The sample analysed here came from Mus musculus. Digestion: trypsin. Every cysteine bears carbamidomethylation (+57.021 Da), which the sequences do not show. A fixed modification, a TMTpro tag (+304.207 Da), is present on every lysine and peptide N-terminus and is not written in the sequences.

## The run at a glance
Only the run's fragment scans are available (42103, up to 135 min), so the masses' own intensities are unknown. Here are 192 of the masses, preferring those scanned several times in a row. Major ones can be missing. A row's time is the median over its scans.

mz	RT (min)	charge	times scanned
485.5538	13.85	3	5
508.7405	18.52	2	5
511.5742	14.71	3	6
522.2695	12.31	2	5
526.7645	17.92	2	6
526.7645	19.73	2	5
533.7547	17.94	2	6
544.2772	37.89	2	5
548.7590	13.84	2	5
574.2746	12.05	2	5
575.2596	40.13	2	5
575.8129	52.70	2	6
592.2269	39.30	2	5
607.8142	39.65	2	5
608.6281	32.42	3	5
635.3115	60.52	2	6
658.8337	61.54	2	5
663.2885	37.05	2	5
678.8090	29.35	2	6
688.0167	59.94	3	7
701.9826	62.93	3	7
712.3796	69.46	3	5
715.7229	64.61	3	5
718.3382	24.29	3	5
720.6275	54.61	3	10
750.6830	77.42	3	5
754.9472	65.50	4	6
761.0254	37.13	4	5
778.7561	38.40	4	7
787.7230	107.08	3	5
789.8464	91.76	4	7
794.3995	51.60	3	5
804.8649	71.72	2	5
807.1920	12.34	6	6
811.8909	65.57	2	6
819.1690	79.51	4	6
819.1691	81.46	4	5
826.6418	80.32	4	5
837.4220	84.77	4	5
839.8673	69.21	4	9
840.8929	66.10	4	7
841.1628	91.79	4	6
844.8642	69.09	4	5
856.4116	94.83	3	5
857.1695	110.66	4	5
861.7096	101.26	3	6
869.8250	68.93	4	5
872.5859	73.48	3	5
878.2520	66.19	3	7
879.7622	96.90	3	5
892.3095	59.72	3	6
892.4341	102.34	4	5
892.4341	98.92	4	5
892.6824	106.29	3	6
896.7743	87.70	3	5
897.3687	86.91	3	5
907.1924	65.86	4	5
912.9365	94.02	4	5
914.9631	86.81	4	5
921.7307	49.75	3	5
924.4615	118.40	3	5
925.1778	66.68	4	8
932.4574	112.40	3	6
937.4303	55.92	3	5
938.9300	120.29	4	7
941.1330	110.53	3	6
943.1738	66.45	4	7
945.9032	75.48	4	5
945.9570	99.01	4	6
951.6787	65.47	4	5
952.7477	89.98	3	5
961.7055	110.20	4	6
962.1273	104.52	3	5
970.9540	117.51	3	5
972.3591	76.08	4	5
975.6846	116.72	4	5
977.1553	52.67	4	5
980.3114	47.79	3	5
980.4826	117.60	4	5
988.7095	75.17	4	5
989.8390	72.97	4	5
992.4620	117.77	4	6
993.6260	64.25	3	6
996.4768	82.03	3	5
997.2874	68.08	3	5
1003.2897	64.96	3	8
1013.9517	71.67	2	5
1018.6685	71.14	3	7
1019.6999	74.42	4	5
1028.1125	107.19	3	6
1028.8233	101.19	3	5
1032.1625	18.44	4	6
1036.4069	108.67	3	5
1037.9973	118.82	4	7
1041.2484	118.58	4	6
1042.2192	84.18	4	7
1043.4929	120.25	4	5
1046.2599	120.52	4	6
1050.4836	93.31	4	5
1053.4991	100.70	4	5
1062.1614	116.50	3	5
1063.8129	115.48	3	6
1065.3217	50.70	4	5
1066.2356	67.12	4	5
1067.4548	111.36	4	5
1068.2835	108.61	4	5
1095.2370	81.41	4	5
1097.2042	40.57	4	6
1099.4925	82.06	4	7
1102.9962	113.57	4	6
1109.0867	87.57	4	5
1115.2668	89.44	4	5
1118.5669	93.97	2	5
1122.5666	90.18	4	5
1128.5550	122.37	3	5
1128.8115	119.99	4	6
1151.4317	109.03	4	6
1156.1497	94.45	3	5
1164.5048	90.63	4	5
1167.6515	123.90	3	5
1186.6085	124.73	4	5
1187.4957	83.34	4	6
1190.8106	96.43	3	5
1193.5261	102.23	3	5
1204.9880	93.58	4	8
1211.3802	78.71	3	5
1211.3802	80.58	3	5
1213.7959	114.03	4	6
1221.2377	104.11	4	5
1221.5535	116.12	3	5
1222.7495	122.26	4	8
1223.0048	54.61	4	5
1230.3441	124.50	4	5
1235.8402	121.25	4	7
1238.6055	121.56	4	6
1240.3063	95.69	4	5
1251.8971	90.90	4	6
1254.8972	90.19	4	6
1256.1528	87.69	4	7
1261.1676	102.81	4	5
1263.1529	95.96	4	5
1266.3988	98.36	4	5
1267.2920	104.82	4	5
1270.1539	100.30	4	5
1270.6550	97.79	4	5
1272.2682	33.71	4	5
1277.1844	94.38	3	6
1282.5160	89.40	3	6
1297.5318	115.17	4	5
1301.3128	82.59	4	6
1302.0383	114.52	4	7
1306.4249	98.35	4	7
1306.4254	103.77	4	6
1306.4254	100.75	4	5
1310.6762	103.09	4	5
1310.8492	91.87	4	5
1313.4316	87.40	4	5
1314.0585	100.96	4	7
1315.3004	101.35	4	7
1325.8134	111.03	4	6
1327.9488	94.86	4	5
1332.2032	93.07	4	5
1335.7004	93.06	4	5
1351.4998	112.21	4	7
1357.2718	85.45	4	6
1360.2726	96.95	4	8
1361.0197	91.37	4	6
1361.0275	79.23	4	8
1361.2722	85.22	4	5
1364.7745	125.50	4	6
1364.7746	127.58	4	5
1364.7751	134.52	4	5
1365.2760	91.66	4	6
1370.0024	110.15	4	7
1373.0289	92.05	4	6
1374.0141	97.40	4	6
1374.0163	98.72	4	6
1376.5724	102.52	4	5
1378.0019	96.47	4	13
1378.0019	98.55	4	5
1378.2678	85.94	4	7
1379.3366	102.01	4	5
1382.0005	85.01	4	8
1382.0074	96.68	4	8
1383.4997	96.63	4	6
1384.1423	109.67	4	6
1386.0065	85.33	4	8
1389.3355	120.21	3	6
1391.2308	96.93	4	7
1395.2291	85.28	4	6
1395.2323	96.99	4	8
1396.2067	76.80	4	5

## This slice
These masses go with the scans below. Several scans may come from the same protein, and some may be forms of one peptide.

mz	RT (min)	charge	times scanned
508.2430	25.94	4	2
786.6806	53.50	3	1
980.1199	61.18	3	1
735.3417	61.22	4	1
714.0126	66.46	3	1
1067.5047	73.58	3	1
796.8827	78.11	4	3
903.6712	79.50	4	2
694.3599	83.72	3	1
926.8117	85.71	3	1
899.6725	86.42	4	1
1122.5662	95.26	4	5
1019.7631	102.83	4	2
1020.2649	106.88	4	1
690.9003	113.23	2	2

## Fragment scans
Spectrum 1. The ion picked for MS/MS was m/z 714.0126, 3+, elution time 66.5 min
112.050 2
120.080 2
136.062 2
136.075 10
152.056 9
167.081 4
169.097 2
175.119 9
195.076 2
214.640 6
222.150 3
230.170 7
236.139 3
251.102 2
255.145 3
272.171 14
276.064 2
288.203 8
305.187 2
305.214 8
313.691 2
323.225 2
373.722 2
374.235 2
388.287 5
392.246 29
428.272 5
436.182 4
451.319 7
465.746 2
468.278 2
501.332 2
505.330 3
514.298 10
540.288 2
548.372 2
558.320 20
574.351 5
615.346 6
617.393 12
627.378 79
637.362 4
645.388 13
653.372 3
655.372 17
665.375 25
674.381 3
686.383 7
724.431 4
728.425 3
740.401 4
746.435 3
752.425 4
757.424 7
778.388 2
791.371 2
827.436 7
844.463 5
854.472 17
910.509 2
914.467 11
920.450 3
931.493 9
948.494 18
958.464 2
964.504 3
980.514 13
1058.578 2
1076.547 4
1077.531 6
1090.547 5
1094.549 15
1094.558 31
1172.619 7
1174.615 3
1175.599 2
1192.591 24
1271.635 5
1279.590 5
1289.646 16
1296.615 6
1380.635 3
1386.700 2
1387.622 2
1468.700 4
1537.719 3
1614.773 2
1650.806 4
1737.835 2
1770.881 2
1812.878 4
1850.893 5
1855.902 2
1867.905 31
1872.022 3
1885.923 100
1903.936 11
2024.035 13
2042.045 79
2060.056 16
Proposed peptides:
#1 SLS[Phospho]ATSDYSSSLERPR	99%
Marked peaks: y_1 at 175.119; y_2 at 272.171; y_3 at 428.272; y_3^2 at 214.640; y_6 at 757.424; y_7 at 844.463; y_8 at 931.493; y_9 at 1094.558; y_11 at 1296.615; y_13 at 1468.700; b_1 at 392.246; b_2 at 505.330; y_2-NH3 at 255.145; y_4-NH3 at 540.288; y_5-NH3 at 653.372; y_6-NH3 at 740.401; y_7-NH3 at 827.436; y_8-NH3 at 914.467; y_9-H2O at 1076.547; y_9-NH3 at 1077.531; y_11-NH3 at 1279.590; y_12-NH3 at 1380.635; y_14-H3PO4 at 1537.719; y_15-H3PO4 at 1650.806; b_3-H3PO4 at 574.351; b_4-H3PO4 at 645.388; b_5-H3PO4 at 746.435; b_7-H3PO4 at 948.494; b_13-H3PO4 at 1614.773; b_14-H3PO4 at 1770.881; Y immonium at 136.075; intact tag at 305.214

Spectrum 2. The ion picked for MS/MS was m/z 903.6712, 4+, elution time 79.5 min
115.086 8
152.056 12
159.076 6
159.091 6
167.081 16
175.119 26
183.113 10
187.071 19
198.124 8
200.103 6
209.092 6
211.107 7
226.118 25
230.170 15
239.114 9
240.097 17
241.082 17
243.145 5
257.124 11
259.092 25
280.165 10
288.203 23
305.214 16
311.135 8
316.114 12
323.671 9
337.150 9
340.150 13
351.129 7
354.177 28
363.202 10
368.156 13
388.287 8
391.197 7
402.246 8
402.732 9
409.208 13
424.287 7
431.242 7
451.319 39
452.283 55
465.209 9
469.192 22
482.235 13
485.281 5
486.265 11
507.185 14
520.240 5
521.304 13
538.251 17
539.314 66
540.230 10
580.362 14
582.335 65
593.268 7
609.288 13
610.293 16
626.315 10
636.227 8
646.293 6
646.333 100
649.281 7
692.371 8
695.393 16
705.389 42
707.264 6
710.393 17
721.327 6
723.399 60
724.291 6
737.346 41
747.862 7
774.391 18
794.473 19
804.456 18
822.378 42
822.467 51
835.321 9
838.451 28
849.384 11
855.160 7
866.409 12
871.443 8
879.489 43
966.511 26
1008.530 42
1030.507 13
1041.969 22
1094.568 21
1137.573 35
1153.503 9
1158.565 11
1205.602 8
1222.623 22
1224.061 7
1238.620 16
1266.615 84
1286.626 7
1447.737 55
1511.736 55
Proposed peptides:
#1 FSPSVGEEEPS[Phospho]LEEAQPQQQQQQPM[Oxidation]NIR	90%
#2 FSPSVGEEEPS[Phospho]LEEAQPQQQQQQP[Oxidation]MNIR	5%
Marked peaks for the first candidate: y_1 at 175.119; y_2 at 288.203; y_3 at 402.246; y_5 at 646.333; y_5^2 at 323.671; y_6 at 774.391; y_8 at 1030.507; y_9 at 1158.565; y_10 at 1286.626; y_12 at 1511.736; b_1 at 452.283; b_2 at 539.314; b_4 at 723.399; b_5 at 822.467; b_6 at 879.489; b_7 at 1008.530; b_8 at 1137.573; b_9 at 1266.615; y_4-CH4SO at 485.281; y_5-CH4SO at 582.335; y_6-CH4SO at 710.393; y_7-CH4SO at 838.451; y_8-CH4SO at 966.511; y_9-CH4SO at 1094.568; y_10-CH4SO at 1222.623; y_12-CH4SO at 1447.737; y_12-NH3^2 at 747.862; b_2-H2O at 521.304; b_4-H2O at 705.389; b_5-H2O at 804.456; a_1 at 424.287; a_5 at 794.473; a_9 at 1238.620; internal-GE-CO at 159.076; internal-GE at 187.071; internal-QP-CO at 198.124; internal-AQ at 200.103; internal-QP at 226.118; internal-EE-H2O at 241.082; internal-QQ at 257.124; internal-EE at 259.092; internal-GEE at 316.114; internal-QPQ at 354.177; internal-QPQQ at 482.235; internal-EPS[Phospho]L at 507.185; internal-PQQQQ at 610.293; internal-PS[Phospho]LEE at 636.227; internal-PS[Phospho]LEEA at 707.264; intact tag at 305.214

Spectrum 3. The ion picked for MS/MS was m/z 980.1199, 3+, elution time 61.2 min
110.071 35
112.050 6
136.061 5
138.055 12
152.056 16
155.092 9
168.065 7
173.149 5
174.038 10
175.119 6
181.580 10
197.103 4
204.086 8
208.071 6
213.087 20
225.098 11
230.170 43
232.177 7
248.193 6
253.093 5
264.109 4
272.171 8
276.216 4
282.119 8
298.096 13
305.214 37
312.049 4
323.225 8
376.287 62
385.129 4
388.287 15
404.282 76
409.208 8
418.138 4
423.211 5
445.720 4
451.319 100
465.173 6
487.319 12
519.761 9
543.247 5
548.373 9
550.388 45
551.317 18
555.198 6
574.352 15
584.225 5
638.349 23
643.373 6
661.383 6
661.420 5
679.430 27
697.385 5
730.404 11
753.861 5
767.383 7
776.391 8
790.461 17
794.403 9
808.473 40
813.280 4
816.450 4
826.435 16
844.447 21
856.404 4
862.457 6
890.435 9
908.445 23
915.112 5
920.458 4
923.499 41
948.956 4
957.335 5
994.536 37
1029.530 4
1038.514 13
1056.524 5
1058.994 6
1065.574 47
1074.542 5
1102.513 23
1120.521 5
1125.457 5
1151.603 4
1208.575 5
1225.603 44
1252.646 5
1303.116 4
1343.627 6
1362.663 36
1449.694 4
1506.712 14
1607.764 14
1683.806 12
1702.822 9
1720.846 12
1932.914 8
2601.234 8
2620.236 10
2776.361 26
Proposed peptides:
#1 VM[Oxidation]SS[Phospho]SNPDLTGSHCAADEEVK	50%
#2 VM[Oxidation]SSS[Phospho]NPDLTGSHCAADEEVK	45%
Marked peaks for the first candidate: y_1 at 451.319; y_2 at 550.388; y_3 at 679.430; y_4 at 808.473; y_5 at 923.499; y_6 at 994.536; y_7 at 1065.574; y_8 at 1225.603; y_9 at 1362.663; y_10 at 1449.694; y_11 at 1506.712; y_11^2 at 753.861; y_12 at 1607.764; y_13 at 1720.846; y_15 at 1932.914; b_1 at 404.282; b_2 at 551.317; b_3 at 638.349; y_3-H2O at 661.420; y_4-H2O at 790.461; y_8-NH3 at 1208.575; y_13-H2O at 1702.822; y_17-NH3^2 at 1058.994; b_2-CH4SO at 487.319; b_3-CH4SO at 574.352; b_5-H3PO4 at 794.403; b_6-H3PO4 at 908.445; b_8-H3PO4 at 1120.521; a_1 at 376.287; internal-SH-CO at 197.103; internal-PD at 213.087; internal-SH at 225.098; internal-GSH-H2O at 264.109; internal-GSH at 282.119; internal-HC at 298.096; internal-SHC at 385.129; internal-CAAD at 418.138; H immonium at 110.071; intact tag at 305.214

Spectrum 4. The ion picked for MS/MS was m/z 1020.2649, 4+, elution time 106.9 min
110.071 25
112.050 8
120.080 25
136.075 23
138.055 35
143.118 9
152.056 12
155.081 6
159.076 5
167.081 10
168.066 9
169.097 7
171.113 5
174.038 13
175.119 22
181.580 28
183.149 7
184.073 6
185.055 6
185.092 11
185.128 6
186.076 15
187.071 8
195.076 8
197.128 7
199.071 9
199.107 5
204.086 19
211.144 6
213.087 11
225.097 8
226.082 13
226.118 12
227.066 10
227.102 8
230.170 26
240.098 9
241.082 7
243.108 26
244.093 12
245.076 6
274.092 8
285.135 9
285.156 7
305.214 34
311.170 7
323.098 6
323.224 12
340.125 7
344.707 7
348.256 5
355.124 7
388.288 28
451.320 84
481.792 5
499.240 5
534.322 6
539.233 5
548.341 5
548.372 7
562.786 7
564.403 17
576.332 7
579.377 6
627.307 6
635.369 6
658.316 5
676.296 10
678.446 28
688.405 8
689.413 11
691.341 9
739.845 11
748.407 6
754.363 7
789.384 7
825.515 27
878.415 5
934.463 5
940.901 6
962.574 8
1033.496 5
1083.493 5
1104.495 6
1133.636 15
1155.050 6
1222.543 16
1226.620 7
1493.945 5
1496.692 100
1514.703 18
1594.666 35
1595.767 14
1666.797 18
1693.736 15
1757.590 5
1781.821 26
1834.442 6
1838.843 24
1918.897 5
Proposed peptides:
#1 SRAS[Phospho]GSYEEQDVAN[Deamidated]GINQNVALAIAGNHFNLK at M+1	85%
Marked peaks: y_1 at 451.320; y_2 at 564.403; y_3 at 678.446; y_4 at 825.515; y_5 at 962.574; y_5^2 at 481.792; y_7 at 1133.636; b_8 at 1222.543; b_9^2 at 676.296; b_11 at 1594.666; b_12 at 1693.736; b_4-H3PO4 at 688.405; b_4-H3PO4^2 at 344.707; b_8-H3PO4^2 at 562.786; b_9-H3PO4^2 at 627.307; b_10-H3PO4^2 at 691.341; b_11-H3PO4 at 1496.692; b_12-H3PO4 at 1595.767; b_13-H3PO4 at 1666.797; b_14-H3PO4 at 1781.821; b_15-H3PO4 at 1838.843; b_17-H3PO4^2 at 1033.496; internal-VA-CO at 143.118; internal-AN[Deamidated]-CO at 159.076; internal-VA at 171.113; internal-AL at 185.128; internal-AN[Deamidated] at 187.071; internal-NQ at 243.108; internal-QD at 244.093; internal-HF at 285.135; internal-GIN at 285.156; H immonium at 110.071; F immonium at 120.080; Y immonium at 136.075; intact tag at 305.214; b_4-H3PO4 M+1 at 689.413

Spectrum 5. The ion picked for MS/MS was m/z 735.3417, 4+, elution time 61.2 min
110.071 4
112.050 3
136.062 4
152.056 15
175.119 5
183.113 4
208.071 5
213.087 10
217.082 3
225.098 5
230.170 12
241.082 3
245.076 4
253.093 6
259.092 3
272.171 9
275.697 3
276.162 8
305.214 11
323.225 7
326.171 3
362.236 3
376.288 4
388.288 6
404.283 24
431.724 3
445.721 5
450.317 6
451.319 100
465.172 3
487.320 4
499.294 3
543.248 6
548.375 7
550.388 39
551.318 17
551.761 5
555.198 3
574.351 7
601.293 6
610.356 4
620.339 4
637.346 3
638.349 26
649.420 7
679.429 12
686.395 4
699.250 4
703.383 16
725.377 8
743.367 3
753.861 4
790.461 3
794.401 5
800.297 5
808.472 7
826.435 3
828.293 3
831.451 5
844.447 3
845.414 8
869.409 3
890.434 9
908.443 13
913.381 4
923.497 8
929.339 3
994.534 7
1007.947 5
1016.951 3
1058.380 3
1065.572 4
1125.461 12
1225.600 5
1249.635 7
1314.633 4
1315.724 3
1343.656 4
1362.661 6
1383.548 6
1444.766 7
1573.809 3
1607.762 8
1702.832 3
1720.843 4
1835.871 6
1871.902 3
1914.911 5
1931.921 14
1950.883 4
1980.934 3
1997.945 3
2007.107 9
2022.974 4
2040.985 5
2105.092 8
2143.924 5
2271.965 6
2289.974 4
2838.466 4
Proposed peptides:
#1 VM[Oxidation]SSS[Phospho]NPDLTGSHCAADEEVK	90%
#2 VM[Oxidation]SS[Phospho]SNPDLTGSHCAADEEVK	5%
Marked peaks for the first candidate: y_1 at 451.319; y_2 at 550.388; y_2^2 at 275.697; y_3 at 679.429; y_4 at 808.472; y_5 at 923.497; y_6 at 994.534; y_7 at 1065.572; y_8 at 1225.600; y_9 at 1362.661; y_11^2 at 753.861; y_12 at 1607.762; y_13 at 1720.843; y_14 at 1835.871; b_1 at 404.283; b_2 at 551.318; b_3 at 638.349; b_4 at 725.377; y_4-H2O at 790.461; y_13-H2O at 1702.832; y_15-H2O at 1914.911; b_2-CH4SO at 487.320; b_3-CH4SO at 574.351; b_3-H2O at 620.339; b_5-H3PO4 at 794.401; b_6-H3PO4 at 908.443; b_17-H3PO4^2 at 1016.951; a_1 at 376.288; a_3 at 610.356; internal-PD at 213.087; internal-DE-CO at 217.082; internal-SH at 225.098; internal-EE-H2O at 241.082; internal-DE at 245.076; internal-EE at 259.092; internal-PDL at 326.171; H immonium at 110.071; intact tag at 305.214

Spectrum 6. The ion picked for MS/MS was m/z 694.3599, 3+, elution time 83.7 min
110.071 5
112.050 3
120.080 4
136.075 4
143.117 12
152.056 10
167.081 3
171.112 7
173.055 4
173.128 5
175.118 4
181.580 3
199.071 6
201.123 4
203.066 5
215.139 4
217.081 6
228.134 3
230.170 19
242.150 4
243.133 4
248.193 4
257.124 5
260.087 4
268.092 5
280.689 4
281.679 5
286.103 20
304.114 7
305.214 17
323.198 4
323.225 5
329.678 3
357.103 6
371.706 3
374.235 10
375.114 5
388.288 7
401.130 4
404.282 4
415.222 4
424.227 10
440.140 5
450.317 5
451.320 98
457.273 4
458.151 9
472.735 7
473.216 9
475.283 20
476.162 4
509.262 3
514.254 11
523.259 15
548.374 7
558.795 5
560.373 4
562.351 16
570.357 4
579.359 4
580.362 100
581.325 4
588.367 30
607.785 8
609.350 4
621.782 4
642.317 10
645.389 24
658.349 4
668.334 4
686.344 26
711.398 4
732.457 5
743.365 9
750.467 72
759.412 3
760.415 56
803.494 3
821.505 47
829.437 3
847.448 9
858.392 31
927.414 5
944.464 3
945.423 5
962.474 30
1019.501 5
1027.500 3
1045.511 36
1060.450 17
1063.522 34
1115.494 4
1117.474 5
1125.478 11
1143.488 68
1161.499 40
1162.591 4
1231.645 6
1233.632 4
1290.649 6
Proposed peptides:
#1 S[Phospho]TLGDSDTVAGLEK	95%
Marked peaks: y_1 at 451.320; y_2 at 580.362; y_4 at 750.467; y_5 at 821.505; b_3 at 686.344; b_4 at 743.365; b_5 at 858.392; b_6 at 945.423; b_7 at 1060.450; b_8 at 1161.499; y_2-H2O at 562.351; y_2-H2O^2 at 281.679; y_4-H2O at 732.457; y_5-H2O at 803.494; b_2-H3PO4 at 475.283; b_3-H3PO4 at 588.367; b_3-H2O at 668.334; b_4-H3PO4 at 645.389; b_5-H3PO4 at 760.415; b_6-H3PO4 at 847.448; b_6-H2O at 927.414; b_7-H3PO4 at 962.474; b_8-H3PO4 at 1063.522; b_8-H2O at 1143.488; b_9-H3PO4 at 1162.591; b_10-H3PO4 at 1233.632; b_11-H3PO4 at 1290.649; a_3 at 658.349; internal-LG-CO at 143.117; internal-LG at 171.112; internal-GD at 173.055; internal-TV-CO at 173.128; internal-DT-H2O at 199.071; internal-TV at 201.123; internal-DS at 203.066; internal-TL at 215.139; internal-DT at 217.081; internal-VAG at 228.134; internal-AGL at 242.150; internal-LE at 243.133; internal-GDS at 260.087; internal-SDT-H2O at 286.103; internal-SDT at 304.114; internal-GDSD at 375.114; intact tag at 305.214

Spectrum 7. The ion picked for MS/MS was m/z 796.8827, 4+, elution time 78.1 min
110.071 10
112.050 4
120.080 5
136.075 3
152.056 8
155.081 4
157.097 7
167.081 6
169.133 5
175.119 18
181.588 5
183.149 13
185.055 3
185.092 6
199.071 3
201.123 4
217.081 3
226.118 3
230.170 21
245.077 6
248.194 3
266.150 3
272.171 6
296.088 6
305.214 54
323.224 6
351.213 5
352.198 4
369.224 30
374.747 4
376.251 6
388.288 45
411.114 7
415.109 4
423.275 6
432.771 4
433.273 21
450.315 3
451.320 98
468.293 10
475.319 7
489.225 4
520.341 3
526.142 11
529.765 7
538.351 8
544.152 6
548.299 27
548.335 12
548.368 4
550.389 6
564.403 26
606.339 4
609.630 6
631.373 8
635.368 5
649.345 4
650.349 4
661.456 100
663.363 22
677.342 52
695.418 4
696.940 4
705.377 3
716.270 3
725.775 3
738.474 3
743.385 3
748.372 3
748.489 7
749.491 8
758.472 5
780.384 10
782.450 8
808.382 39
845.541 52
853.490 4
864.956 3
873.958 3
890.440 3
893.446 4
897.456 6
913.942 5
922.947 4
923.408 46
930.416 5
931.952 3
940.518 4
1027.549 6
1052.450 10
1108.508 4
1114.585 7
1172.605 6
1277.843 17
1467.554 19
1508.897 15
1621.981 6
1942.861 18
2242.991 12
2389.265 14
Proposed peptides:
#1 QDEMDES[Phospho]DDDLDDKPSPIK	99%
Marked peaks: y_1 at 451.320; y_2 at 564.403; y_3 at 661.456; y_4 at 748.489; y_4^2 at 374.747; y_5 at 845.541; y_5^2 at 423.275; y_6 at 1277.843; y_7^2 at 696.940; b_1 at 433.273; b_2 at 548.299; b_3 at 677.342; b_4 at 808.382; b_5 at 923.408; b_6 at 1052.450; a_3 at 649.345; a_4 at 780.384; internal-PS-CO at 157.097; internal-PS-H2O at 167.081; internal-PS at 185.092; internal-DE-CO at 217.081; internal-DE at 245.077; internal-DK-CO at 520.341; internal-DK at 548.335; internal-DDK at 663.363; intact tag at 305.214

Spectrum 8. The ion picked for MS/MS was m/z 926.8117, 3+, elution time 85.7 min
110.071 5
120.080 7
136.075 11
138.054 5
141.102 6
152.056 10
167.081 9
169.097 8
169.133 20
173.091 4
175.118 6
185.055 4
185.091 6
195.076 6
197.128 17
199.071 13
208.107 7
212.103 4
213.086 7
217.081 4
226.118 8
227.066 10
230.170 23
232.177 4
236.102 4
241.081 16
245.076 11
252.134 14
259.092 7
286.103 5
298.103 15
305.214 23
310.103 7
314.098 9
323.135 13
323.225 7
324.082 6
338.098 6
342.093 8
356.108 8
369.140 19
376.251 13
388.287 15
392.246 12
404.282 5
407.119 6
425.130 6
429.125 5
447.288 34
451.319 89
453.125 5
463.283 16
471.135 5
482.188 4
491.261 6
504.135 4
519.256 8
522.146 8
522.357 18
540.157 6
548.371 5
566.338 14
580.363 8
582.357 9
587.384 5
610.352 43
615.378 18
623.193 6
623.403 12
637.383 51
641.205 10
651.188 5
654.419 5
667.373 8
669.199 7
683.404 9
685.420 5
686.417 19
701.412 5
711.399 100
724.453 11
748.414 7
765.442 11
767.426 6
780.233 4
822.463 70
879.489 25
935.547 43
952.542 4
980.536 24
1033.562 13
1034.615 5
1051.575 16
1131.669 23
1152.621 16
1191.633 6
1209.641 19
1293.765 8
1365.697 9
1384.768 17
Proposed peptides:
#1 SAFTPATATGSS[Phospho]PSPVLGQGEK	55%
#2 SAFTPATATGSSPS[Phospho]PVLGQGEK	40%
Marked peaks for the first candidate: y_1 at 451.319; y_2 at 580.363; y_3 at 637.383; y_4 at 765.442; y_5 at 822.463; y_6 at 935.547; y_7 at 1034.615; y_8 at 1131.669; y_8^2 at 566.338; b_1 at 392.246; b_2 at 463.283; b_3 at 610.352; b_4 at 711.399; b_6 at 879.489; b_7 at 980.536; b_8 at 1051.575; b_9 at 1152.621; b_10 at 1209.641; y_4-NH3 at 748.414; y_11-H3PO4 at 1384.768; b_8-H2O at 1033.562; b_10-H2O at 1191.633; b_12-H3PO4 at 1365.697; a_3 at 582.357; a_4 at 683.404; a_7 at 952.542; internal-PA-CO at 141.102; internal-PS-H2O at 167.081; internal-PA at 169.097; internal-PV-CO at 169.133; internal-AT at 173.091; internal-PS at 185.091; internal-PV at 197.128; F immonium at 120.080; intact tag at 305.214

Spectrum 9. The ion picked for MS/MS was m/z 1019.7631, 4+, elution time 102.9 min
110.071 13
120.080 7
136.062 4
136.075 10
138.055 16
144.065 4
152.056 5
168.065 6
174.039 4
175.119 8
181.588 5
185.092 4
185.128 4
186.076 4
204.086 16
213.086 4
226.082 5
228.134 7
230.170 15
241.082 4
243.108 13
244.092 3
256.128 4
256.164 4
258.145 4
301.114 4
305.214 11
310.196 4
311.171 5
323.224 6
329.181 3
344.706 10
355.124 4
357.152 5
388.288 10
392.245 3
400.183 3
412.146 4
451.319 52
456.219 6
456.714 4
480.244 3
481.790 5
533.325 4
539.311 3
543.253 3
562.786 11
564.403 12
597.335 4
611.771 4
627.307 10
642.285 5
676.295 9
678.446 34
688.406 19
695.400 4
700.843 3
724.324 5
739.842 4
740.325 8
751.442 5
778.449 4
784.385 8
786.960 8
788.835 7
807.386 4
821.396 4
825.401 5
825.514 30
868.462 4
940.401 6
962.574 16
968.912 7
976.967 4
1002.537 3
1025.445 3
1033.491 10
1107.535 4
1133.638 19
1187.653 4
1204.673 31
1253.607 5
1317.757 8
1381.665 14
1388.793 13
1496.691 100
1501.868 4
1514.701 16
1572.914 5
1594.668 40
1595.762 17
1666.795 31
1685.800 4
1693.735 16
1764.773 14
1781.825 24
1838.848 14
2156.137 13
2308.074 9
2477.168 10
Proposed peptides:
#1 SRAS[Phospho]GSYEEQDVANGINQNVALAIAGNHFNLK	90%
#2 SRASGS[Phospho]YEEQDVANGINQNVALAIAGNHFNLK	5%
Marked peaks for the first candidate: y_1 at 451.319; y_2 at 564.403; y_3 at 678.446; y_4 at 825.514; y_5 at 962.574; y_5^2 at 481.790; y_7 at 1133.638; y_8 at 1204.673; y_9 at 1317.757; y_10 at 1388.793; y_11 at 1501.868; y_11^2 at 751.442; y_12 at 1572.914; y_12^2 at 786.960; b_1 at 392.245; b_3^2 at 310.196; b_8^2 at 611.771; b_9^2 at 676.295; b_10^2 at 740.325; b_11 at 1594.668; b_12 at 1693.735; b_13 at 1764.773; y_8-NH3 at 1187.653; y_12-NH3^2 at 778.449; b_4-H3PO4 at 688.406; b_4-H3PO4^2 at 344.706; b_6-H2O^2 at 456.714; b_8-H3PO4^2 at 562.786; b_9-H3PO4 at 1253.607; b_9-H3PO4^2 at 627.307; b_10-H3PO4 at 1381.665; b_11-H3PO4 at 1496.691; b_11-H2O^2 at 788.835; b_12-H3PO4 at 1595.762; b_13-H3PO4 at 1666.795; internal-AL at 185.128; internal-IN at 228.134; internal-NQ at 243.108; internal-QD at 244.092; internal-ALA at 256.164; internal-NQN at 357.152; internal-DVAN at 400.183; internal-NQNV at 456.219; H immonium at 110.071; F immonium at 120.080; Y immonium at 136.075; intact tag at 305.214

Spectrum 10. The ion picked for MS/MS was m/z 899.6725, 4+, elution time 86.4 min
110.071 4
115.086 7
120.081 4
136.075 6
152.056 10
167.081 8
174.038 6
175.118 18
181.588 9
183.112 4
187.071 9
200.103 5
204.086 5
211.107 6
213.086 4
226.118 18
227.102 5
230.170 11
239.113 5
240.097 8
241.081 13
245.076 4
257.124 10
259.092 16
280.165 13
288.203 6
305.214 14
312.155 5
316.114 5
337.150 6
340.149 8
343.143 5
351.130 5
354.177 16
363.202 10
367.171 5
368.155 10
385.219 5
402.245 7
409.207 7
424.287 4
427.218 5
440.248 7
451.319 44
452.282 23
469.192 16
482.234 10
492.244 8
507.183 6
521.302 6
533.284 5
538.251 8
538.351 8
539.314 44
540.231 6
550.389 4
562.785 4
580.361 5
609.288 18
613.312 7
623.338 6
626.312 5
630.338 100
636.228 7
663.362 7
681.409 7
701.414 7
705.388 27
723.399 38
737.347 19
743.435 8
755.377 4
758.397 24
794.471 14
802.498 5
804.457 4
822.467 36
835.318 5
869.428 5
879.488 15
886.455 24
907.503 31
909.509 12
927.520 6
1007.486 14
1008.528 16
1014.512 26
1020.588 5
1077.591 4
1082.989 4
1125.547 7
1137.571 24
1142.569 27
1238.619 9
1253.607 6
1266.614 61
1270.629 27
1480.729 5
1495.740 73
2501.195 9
Against scan 2, this peptide measures about 15.99 Da lighter. Recurring here: scan 2's b_5, b_6, b_7, b_8, b_9, y_1, y_2 and y_3. Shifted by that mass: scan 2's y_5 to 630.338, y_6 to 758.397, y_8 to 1014.512, y_9 to 1142.569, y_10 to 1270.629.
Proposed peptides:
#1 FSPSVGEEEPS[Phospho]LEEAQPQQQQQQPMNIR	99%
Marked peaks: y_1 at 175.118; y_2 at 288.203; y_3 at 402.245; y_4 at 533.284; y_5 at 630.338; y_6 at 758.397; y_7 at 886.455; y_8 at 1014.512; y_9 at 1142.569; y_10 at 1270.629; y_12 at 1495.740; b_1 at 452.282; b_2 at 539.314; b_4 at 723.399; b_5 at 822.467; b_6 at 879.488; b_7 at 1008.528; b_8 at 1137.571; b_9 at 1266.614; y_3-NH3 at 385.219; y_5-NH3 at 613.312; y_7-NH3 at 869.428; y_9-NH3 at 1125.547; y_10-NH3 at 1253.607; b_2-H2O at 521.302; b_4-H2O at 705.388; b_5-H2O at 804.457; a_1 at 424.287; a_5 at 794.471; a_9 at 1238.619; internal-GE at 187.071; internal-AQ at 200.103; internal-QP at 226.118; internal-EP at 227.102; internal-EE-H2O at 241.081; internal-QQ at 257.124; internal-EE at 259.092; internal-GEE at 316.114; internal-PMN at 343.143; internal-QPQ at 354.177; internal-QPQQ at 482.234; internal-EPS[Phospho]L at 507.183; internal-PS[Phospho]LEE at 636.228; F immonium at 120.081; intact tag at 305.214

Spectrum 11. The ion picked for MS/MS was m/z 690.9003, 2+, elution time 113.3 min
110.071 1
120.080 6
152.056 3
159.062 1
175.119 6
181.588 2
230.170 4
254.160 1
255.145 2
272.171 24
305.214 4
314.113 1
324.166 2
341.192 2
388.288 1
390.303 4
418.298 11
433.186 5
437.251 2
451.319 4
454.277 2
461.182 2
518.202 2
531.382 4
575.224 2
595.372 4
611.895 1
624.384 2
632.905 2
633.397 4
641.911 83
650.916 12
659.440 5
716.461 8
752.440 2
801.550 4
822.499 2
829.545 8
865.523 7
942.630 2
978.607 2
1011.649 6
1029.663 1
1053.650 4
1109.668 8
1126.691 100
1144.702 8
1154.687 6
Proposed peptides:
#1 ILQGLLS[Phospho]PR	99%
Marked peaks: y_1 at 175.119; y_2 at 272.171; b_1 at 418.298; b_2 at 531.382; b_3 at 659.440; b_4 at 716.461; b_5 at 829.545; b_6 at 942.630; y_2-H2O at 254.160; y_2-NH3 at 255.145; y_3-H3PO4 at 341.192; y_4-H3PO4 at 454.277; y_5-H2O^2 at 324.166; y_6-H3PO4 at 624.384; y_7-H3PO4 at 752.440; y_8-H3PO4 at 865.523; b_7-H3PO4 at 1011.649; a_1 at 390.303; a_5 at 801.550; prec-H3PO4^2 at 641.911; intact tag at 305.214

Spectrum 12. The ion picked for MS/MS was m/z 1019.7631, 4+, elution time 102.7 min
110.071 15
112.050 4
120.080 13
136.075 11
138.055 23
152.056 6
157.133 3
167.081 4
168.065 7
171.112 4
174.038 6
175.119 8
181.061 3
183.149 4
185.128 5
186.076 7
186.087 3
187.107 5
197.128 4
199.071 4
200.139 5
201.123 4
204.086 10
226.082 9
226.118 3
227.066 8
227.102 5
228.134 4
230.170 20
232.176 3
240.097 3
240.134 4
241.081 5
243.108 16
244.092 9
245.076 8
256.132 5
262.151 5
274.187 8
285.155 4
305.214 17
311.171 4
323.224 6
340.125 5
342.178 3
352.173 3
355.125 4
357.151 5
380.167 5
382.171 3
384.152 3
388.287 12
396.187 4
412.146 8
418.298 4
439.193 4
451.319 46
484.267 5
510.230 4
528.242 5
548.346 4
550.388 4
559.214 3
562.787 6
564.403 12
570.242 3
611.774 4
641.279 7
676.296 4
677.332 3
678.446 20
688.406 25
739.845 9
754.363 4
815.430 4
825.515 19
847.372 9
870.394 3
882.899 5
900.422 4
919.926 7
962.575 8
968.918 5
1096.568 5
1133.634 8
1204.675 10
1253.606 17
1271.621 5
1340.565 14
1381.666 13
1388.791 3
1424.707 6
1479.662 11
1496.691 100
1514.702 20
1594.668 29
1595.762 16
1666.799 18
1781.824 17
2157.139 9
Same precursor as scan 9 and at about the same time. A modification may sit on another residue here, which would move the fragments between the two sites. Shared peaks include that scan's y_1, y_2, y_3, y_4, y_5, y_7, y_8 and y_10.
Proposed peptides:
#1 SRASGS[Phospho]YEEQDVANGINQNVALAIAGNHFNLK	50%
#2 SRAS[Phospho]GSYEEQDVANGINQNVALAIAGNHFNLK	35%
Marked peaks for the first candidate: y_1 at 451.319; y_2 at 564.403; y_3 at 678.446; y_4 at 825.515; y_5 at 962.575; y_7 at 1133.634; y_8 at 1204.675; y_10 at 1388.791; b_2 at 548.346; b_8^2 at 611.774; b_9^2 at 676.296; b_11 at 1594.668; b_12^2 at 847.372; b_13^2 at 882.899; b_4-H2O at 688.406; b_8-H3PO4^2 at 562.787; b_9-H3PO4 at 1253.606; b_10-H3PO4 at 1381.666; b_11-H3PO4 at 1496.691; b_12-H3PO4 at 1595.762; b_13-H3PO4 at 1666.799; internal-AL-CO at 157.133; internal-VA at 171.112; internal-AL at 185.128; internal-AN at 186.087; internal-IN-CO at 200.139; internal-IN at 228.134; internal-NQ at 243.108; internal-QD at 244.092; internal-VAN at 285.155; internal-QNV at 342.178; internal-NQN at 357.151; internal-AGNH at 380.167; H immonium at 110.071; F immonium at 120.080; Y immonium at 136.075; intact tag at 305.214

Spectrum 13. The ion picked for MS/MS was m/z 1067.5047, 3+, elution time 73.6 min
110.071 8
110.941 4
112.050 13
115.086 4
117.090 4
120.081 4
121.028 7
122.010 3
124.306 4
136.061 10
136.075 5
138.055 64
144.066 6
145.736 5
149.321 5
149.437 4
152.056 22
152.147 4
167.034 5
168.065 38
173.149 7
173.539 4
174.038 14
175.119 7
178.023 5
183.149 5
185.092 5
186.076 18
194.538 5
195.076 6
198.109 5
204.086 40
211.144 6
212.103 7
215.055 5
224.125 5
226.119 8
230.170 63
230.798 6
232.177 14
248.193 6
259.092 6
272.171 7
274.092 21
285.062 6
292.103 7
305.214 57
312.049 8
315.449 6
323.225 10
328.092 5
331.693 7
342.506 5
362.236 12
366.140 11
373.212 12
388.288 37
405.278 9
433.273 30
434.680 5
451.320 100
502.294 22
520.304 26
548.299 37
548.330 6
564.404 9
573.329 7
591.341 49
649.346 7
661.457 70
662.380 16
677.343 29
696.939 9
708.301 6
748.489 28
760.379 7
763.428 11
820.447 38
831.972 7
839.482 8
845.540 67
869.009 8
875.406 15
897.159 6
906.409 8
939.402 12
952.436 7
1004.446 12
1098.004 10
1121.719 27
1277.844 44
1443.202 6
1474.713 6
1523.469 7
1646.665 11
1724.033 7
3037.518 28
Compared with scan 7, this peptide measures about 15.99 Da heavier. Recurring here: scan 7's b_3, y_1, y_2, y_3, y_4, y_5, y_6 and y_7^2. Shifted by that mass: that scan's b_5 to 939.402.
Proposed peptides:
#1 QDEM[Oxidation]DES[Phospho]DDDLDDKPSPIK	99%
Marked peaks: y_1 at 451.320; y_2 at 564.404; y_3 at 661.457; y_4 at 748.489; y_5 at 845.540; y_6 at 1277.844; y_7^2 at 696.939; b_1 at 433.273; b_2 at 548.299; b_3 at 677.343; b_5 at 939.402; b_4-CH4SO at 760.379; b_5-CH4SO at 875.406; b_6-CH4SO at 1004.446; a_1 at 405.278; a_2 at 520.304; a_3 at 649.346; intact tag at 305.214

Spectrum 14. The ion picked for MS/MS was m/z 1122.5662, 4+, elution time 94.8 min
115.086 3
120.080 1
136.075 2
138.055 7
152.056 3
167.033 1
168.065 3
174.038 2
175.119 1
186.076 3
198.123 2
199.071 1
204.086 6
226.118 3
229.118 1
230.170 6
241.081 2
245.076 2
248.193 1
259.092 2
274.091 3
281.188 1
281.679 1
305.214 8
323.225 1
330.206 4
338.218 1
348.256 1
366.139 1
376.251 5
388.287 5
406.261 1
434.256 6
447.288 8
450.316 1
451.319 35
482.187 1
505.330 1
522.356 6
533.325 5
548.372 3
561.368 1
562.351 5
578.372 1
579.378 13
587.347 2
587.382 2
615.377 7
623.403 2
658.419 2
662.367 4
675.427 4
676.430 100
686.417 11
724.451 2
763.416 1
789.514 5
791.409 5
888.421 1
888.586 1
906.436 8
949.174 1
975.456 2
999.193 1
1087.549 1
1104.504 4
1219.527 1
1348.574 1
Proposed peptides:
#1 TVGIFWLNAS[Phospho]ETLVEINTEPAVEYTMTQM[Oxidation]GPAAAK	15%
#2 TVGIFWLNASETLVEINTEPAVEY[Phospho]TM[Oxidation]TQMGPAAAK	10%
#3 TVGIFWLNASETLVEINTEPAVEYTM[Oxidation]T[Phospho]QMGPAAAK	10%
#4 TVGIFWLNAS[Phospho]ETLVEINTEPAVEYTM[Oxidation]TQMGPAAAK	5%
Marked peaks for the first candidate: y_1 at 451.319; y_2 at 522.356; b_1 at 406.261; b_2 at 505.330; b_3 at 562.351; F immonium at 120.080; Y immonium at 136.075; intact tag at 305.214

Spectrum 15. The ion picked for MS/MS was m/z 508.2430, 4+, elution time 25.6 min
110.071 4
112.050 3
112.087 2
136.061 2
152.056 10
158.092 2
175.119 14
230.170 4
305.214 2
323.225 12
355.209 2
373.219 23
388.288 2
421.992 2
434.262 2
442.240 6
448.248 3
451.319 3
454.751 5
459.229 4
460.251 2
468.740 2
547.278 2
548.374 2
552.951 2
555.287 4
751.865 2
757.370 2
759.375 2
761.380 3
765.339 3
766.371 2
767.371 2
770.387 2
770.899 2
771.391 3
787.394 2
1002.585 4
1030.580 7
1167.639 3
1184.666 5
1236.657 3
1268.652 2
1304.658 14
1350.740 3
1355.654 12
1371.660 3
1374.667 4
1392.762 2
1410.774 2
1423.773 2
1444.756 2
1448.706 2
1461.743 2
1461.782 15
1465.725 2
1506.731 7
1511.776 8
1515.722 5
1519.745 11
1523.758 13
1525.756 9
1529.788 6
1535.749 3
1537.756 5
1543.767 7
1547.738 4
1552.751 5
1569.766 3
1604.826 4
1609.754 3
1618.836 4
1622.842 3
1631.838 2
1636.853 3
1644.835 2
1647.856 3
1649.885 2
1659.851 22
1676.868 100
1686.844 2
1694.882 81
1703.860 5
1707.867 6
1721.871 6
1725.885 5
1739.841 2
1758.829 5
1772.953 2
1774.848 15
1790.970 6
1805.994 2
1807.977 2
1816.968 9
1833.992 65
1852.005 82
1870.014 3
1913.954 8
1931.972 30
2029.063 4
Proposed peptides: no peptide assigned

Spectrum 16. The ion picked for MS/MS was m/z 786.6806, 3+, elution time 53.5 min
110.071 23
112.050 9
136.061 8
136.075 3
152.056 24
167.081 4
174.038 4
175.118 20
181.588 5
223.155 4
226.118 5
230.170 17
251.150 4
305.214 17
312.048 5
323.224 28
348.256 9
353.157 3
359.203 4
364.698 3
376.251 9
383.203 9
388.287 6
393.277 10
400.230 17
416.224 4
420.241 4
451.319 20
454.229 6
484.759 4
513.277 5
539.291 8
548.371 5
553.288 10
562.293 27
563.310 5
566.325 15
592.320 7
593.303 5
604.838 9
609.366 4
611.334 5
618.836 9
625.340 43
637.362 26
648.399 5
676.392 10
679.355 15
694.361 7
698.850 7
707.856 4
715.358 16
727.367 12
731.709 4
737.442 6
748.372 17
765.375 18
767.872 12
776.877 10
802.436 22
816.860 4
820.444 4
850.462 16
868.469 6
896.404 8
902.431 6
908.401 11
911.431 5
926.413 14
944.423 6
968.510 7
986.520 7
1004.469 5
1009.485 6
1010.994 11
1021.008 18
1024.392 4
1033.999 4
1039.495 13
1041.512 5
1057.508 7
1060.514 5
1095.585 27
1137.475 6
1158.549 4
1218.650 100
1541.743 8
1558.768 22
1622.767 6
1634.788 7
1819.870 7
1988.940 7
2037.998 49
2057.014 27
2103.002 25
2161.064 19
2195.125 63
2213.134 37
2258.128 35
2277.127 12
Proposed peptides:
#1 NSGLGSPS[Phospho]HLCSS[Phospho]PPGPSR	70%
#2 NSGLGS[Phospho]PSHLCSS[Phospho]PPGPSR	25%
Marked peaks for the first candidate: y_1 at 175.118; y_3 at 359.203; y_4 at 416.224; y_5 at 513.277; y_9 at 1024.392; y_10 at 1137.475; b_3 at 563.310; b_4 at 676.392; b_6 at 820.444; y_6-H2O at 592.320; y_6-NH3 at 593.303; y_7-H3PO4 at 679.355; y_9-H3PO4 at 926.413; y_10-H3PO4 at 1039.495; b_6-H2O at 802.436; b_8-H3PO4 at 986.520; b_9-H3PO4^2 at 562.293; b_10-H3PO4^2 at 618.836; b_11-H3PO4^2 at 698.850; a_4 at 648.399; H immonium at 110.071; intact tag at 305.214

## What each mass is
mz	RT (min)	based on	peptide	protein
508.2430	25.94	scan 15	unlabelled	-
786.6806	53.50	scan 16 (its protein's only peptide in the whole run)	NSGLGSPS[Phospho]HLCSS[Phospho]PPGPSR (site uncertain)	Unk (rests on one peptide)
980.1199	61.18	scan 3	VM[Oxidation]SS[Phospho]SNPDLTGSHCAADEEVK (site uncertain)	Dock8
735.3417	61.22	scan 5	VM[Oxidation]SSS[Phospho]NPDLTGSHCAADEEVK (site uncertain)	Dock8
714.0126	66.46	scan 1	SLS[Phospho]ATSDYSSSLERPR	Pde4dip
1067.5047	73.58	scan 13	QDEM[Oxidation]DES[Phospho]DDDLDDKPSPIK	Asap1
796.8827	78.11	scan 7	QDEMDES[Phospho]DDDLDDKPSPIK	Asap1
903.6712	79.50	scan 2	FSPSVGEEEPS[Phospho]LEEAQPQQQQQQPM[Oxidation]NIR (site uncertain)	Nrk
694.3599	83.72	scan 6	S[Phospho]TLGDSDTVAGLEK	Pde4dip
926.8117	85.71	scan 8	SAFTPATATGSS[Phospho]PSPVLGQGEK (site uncertain)	Itsn1
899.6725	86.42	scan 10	FSPSVGEEEPS[Phospho]LEEAQPQQQQQQPMNIR	Nrk
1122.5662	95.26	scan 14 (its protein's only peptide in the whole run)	TVGIFWLNAS[Phospho]ETLVEINTEPAVEYTMTQM[Oxidation]GPAAAK (only a guess)	Ganc, if the peptide is right (rests on one peptide)
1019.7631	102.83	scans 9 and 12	SRAS[Phospho]GSYEEQDVANGINQNVALAIAGNHFNLK (site uncertain)	Dock8
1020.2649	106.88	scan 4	SRAS[Phospho]GSYEEQDVAN[Deamidated]GINQNVALAIAGNHFNLK at M+1	Dock8
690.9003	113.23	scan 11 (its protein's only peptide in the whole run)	ILQGLLS[Phospho]PR	Sik3 (rests on one peptide)

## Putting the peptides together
- Scans 1 and 6: 2 peptides of Myomegalin (Pde4dip, Q80YT7). These scans cover residues 742-755 and 1327-1342 of its 2224 residues.
- Scans 3, 4, 5, 9 and 12: 2 peptides of Dedicator of cytokinesis protein 8 (Dock8, Q8C147). These scans cover residues 901-921 and 1241-1272 of its 2100 residues.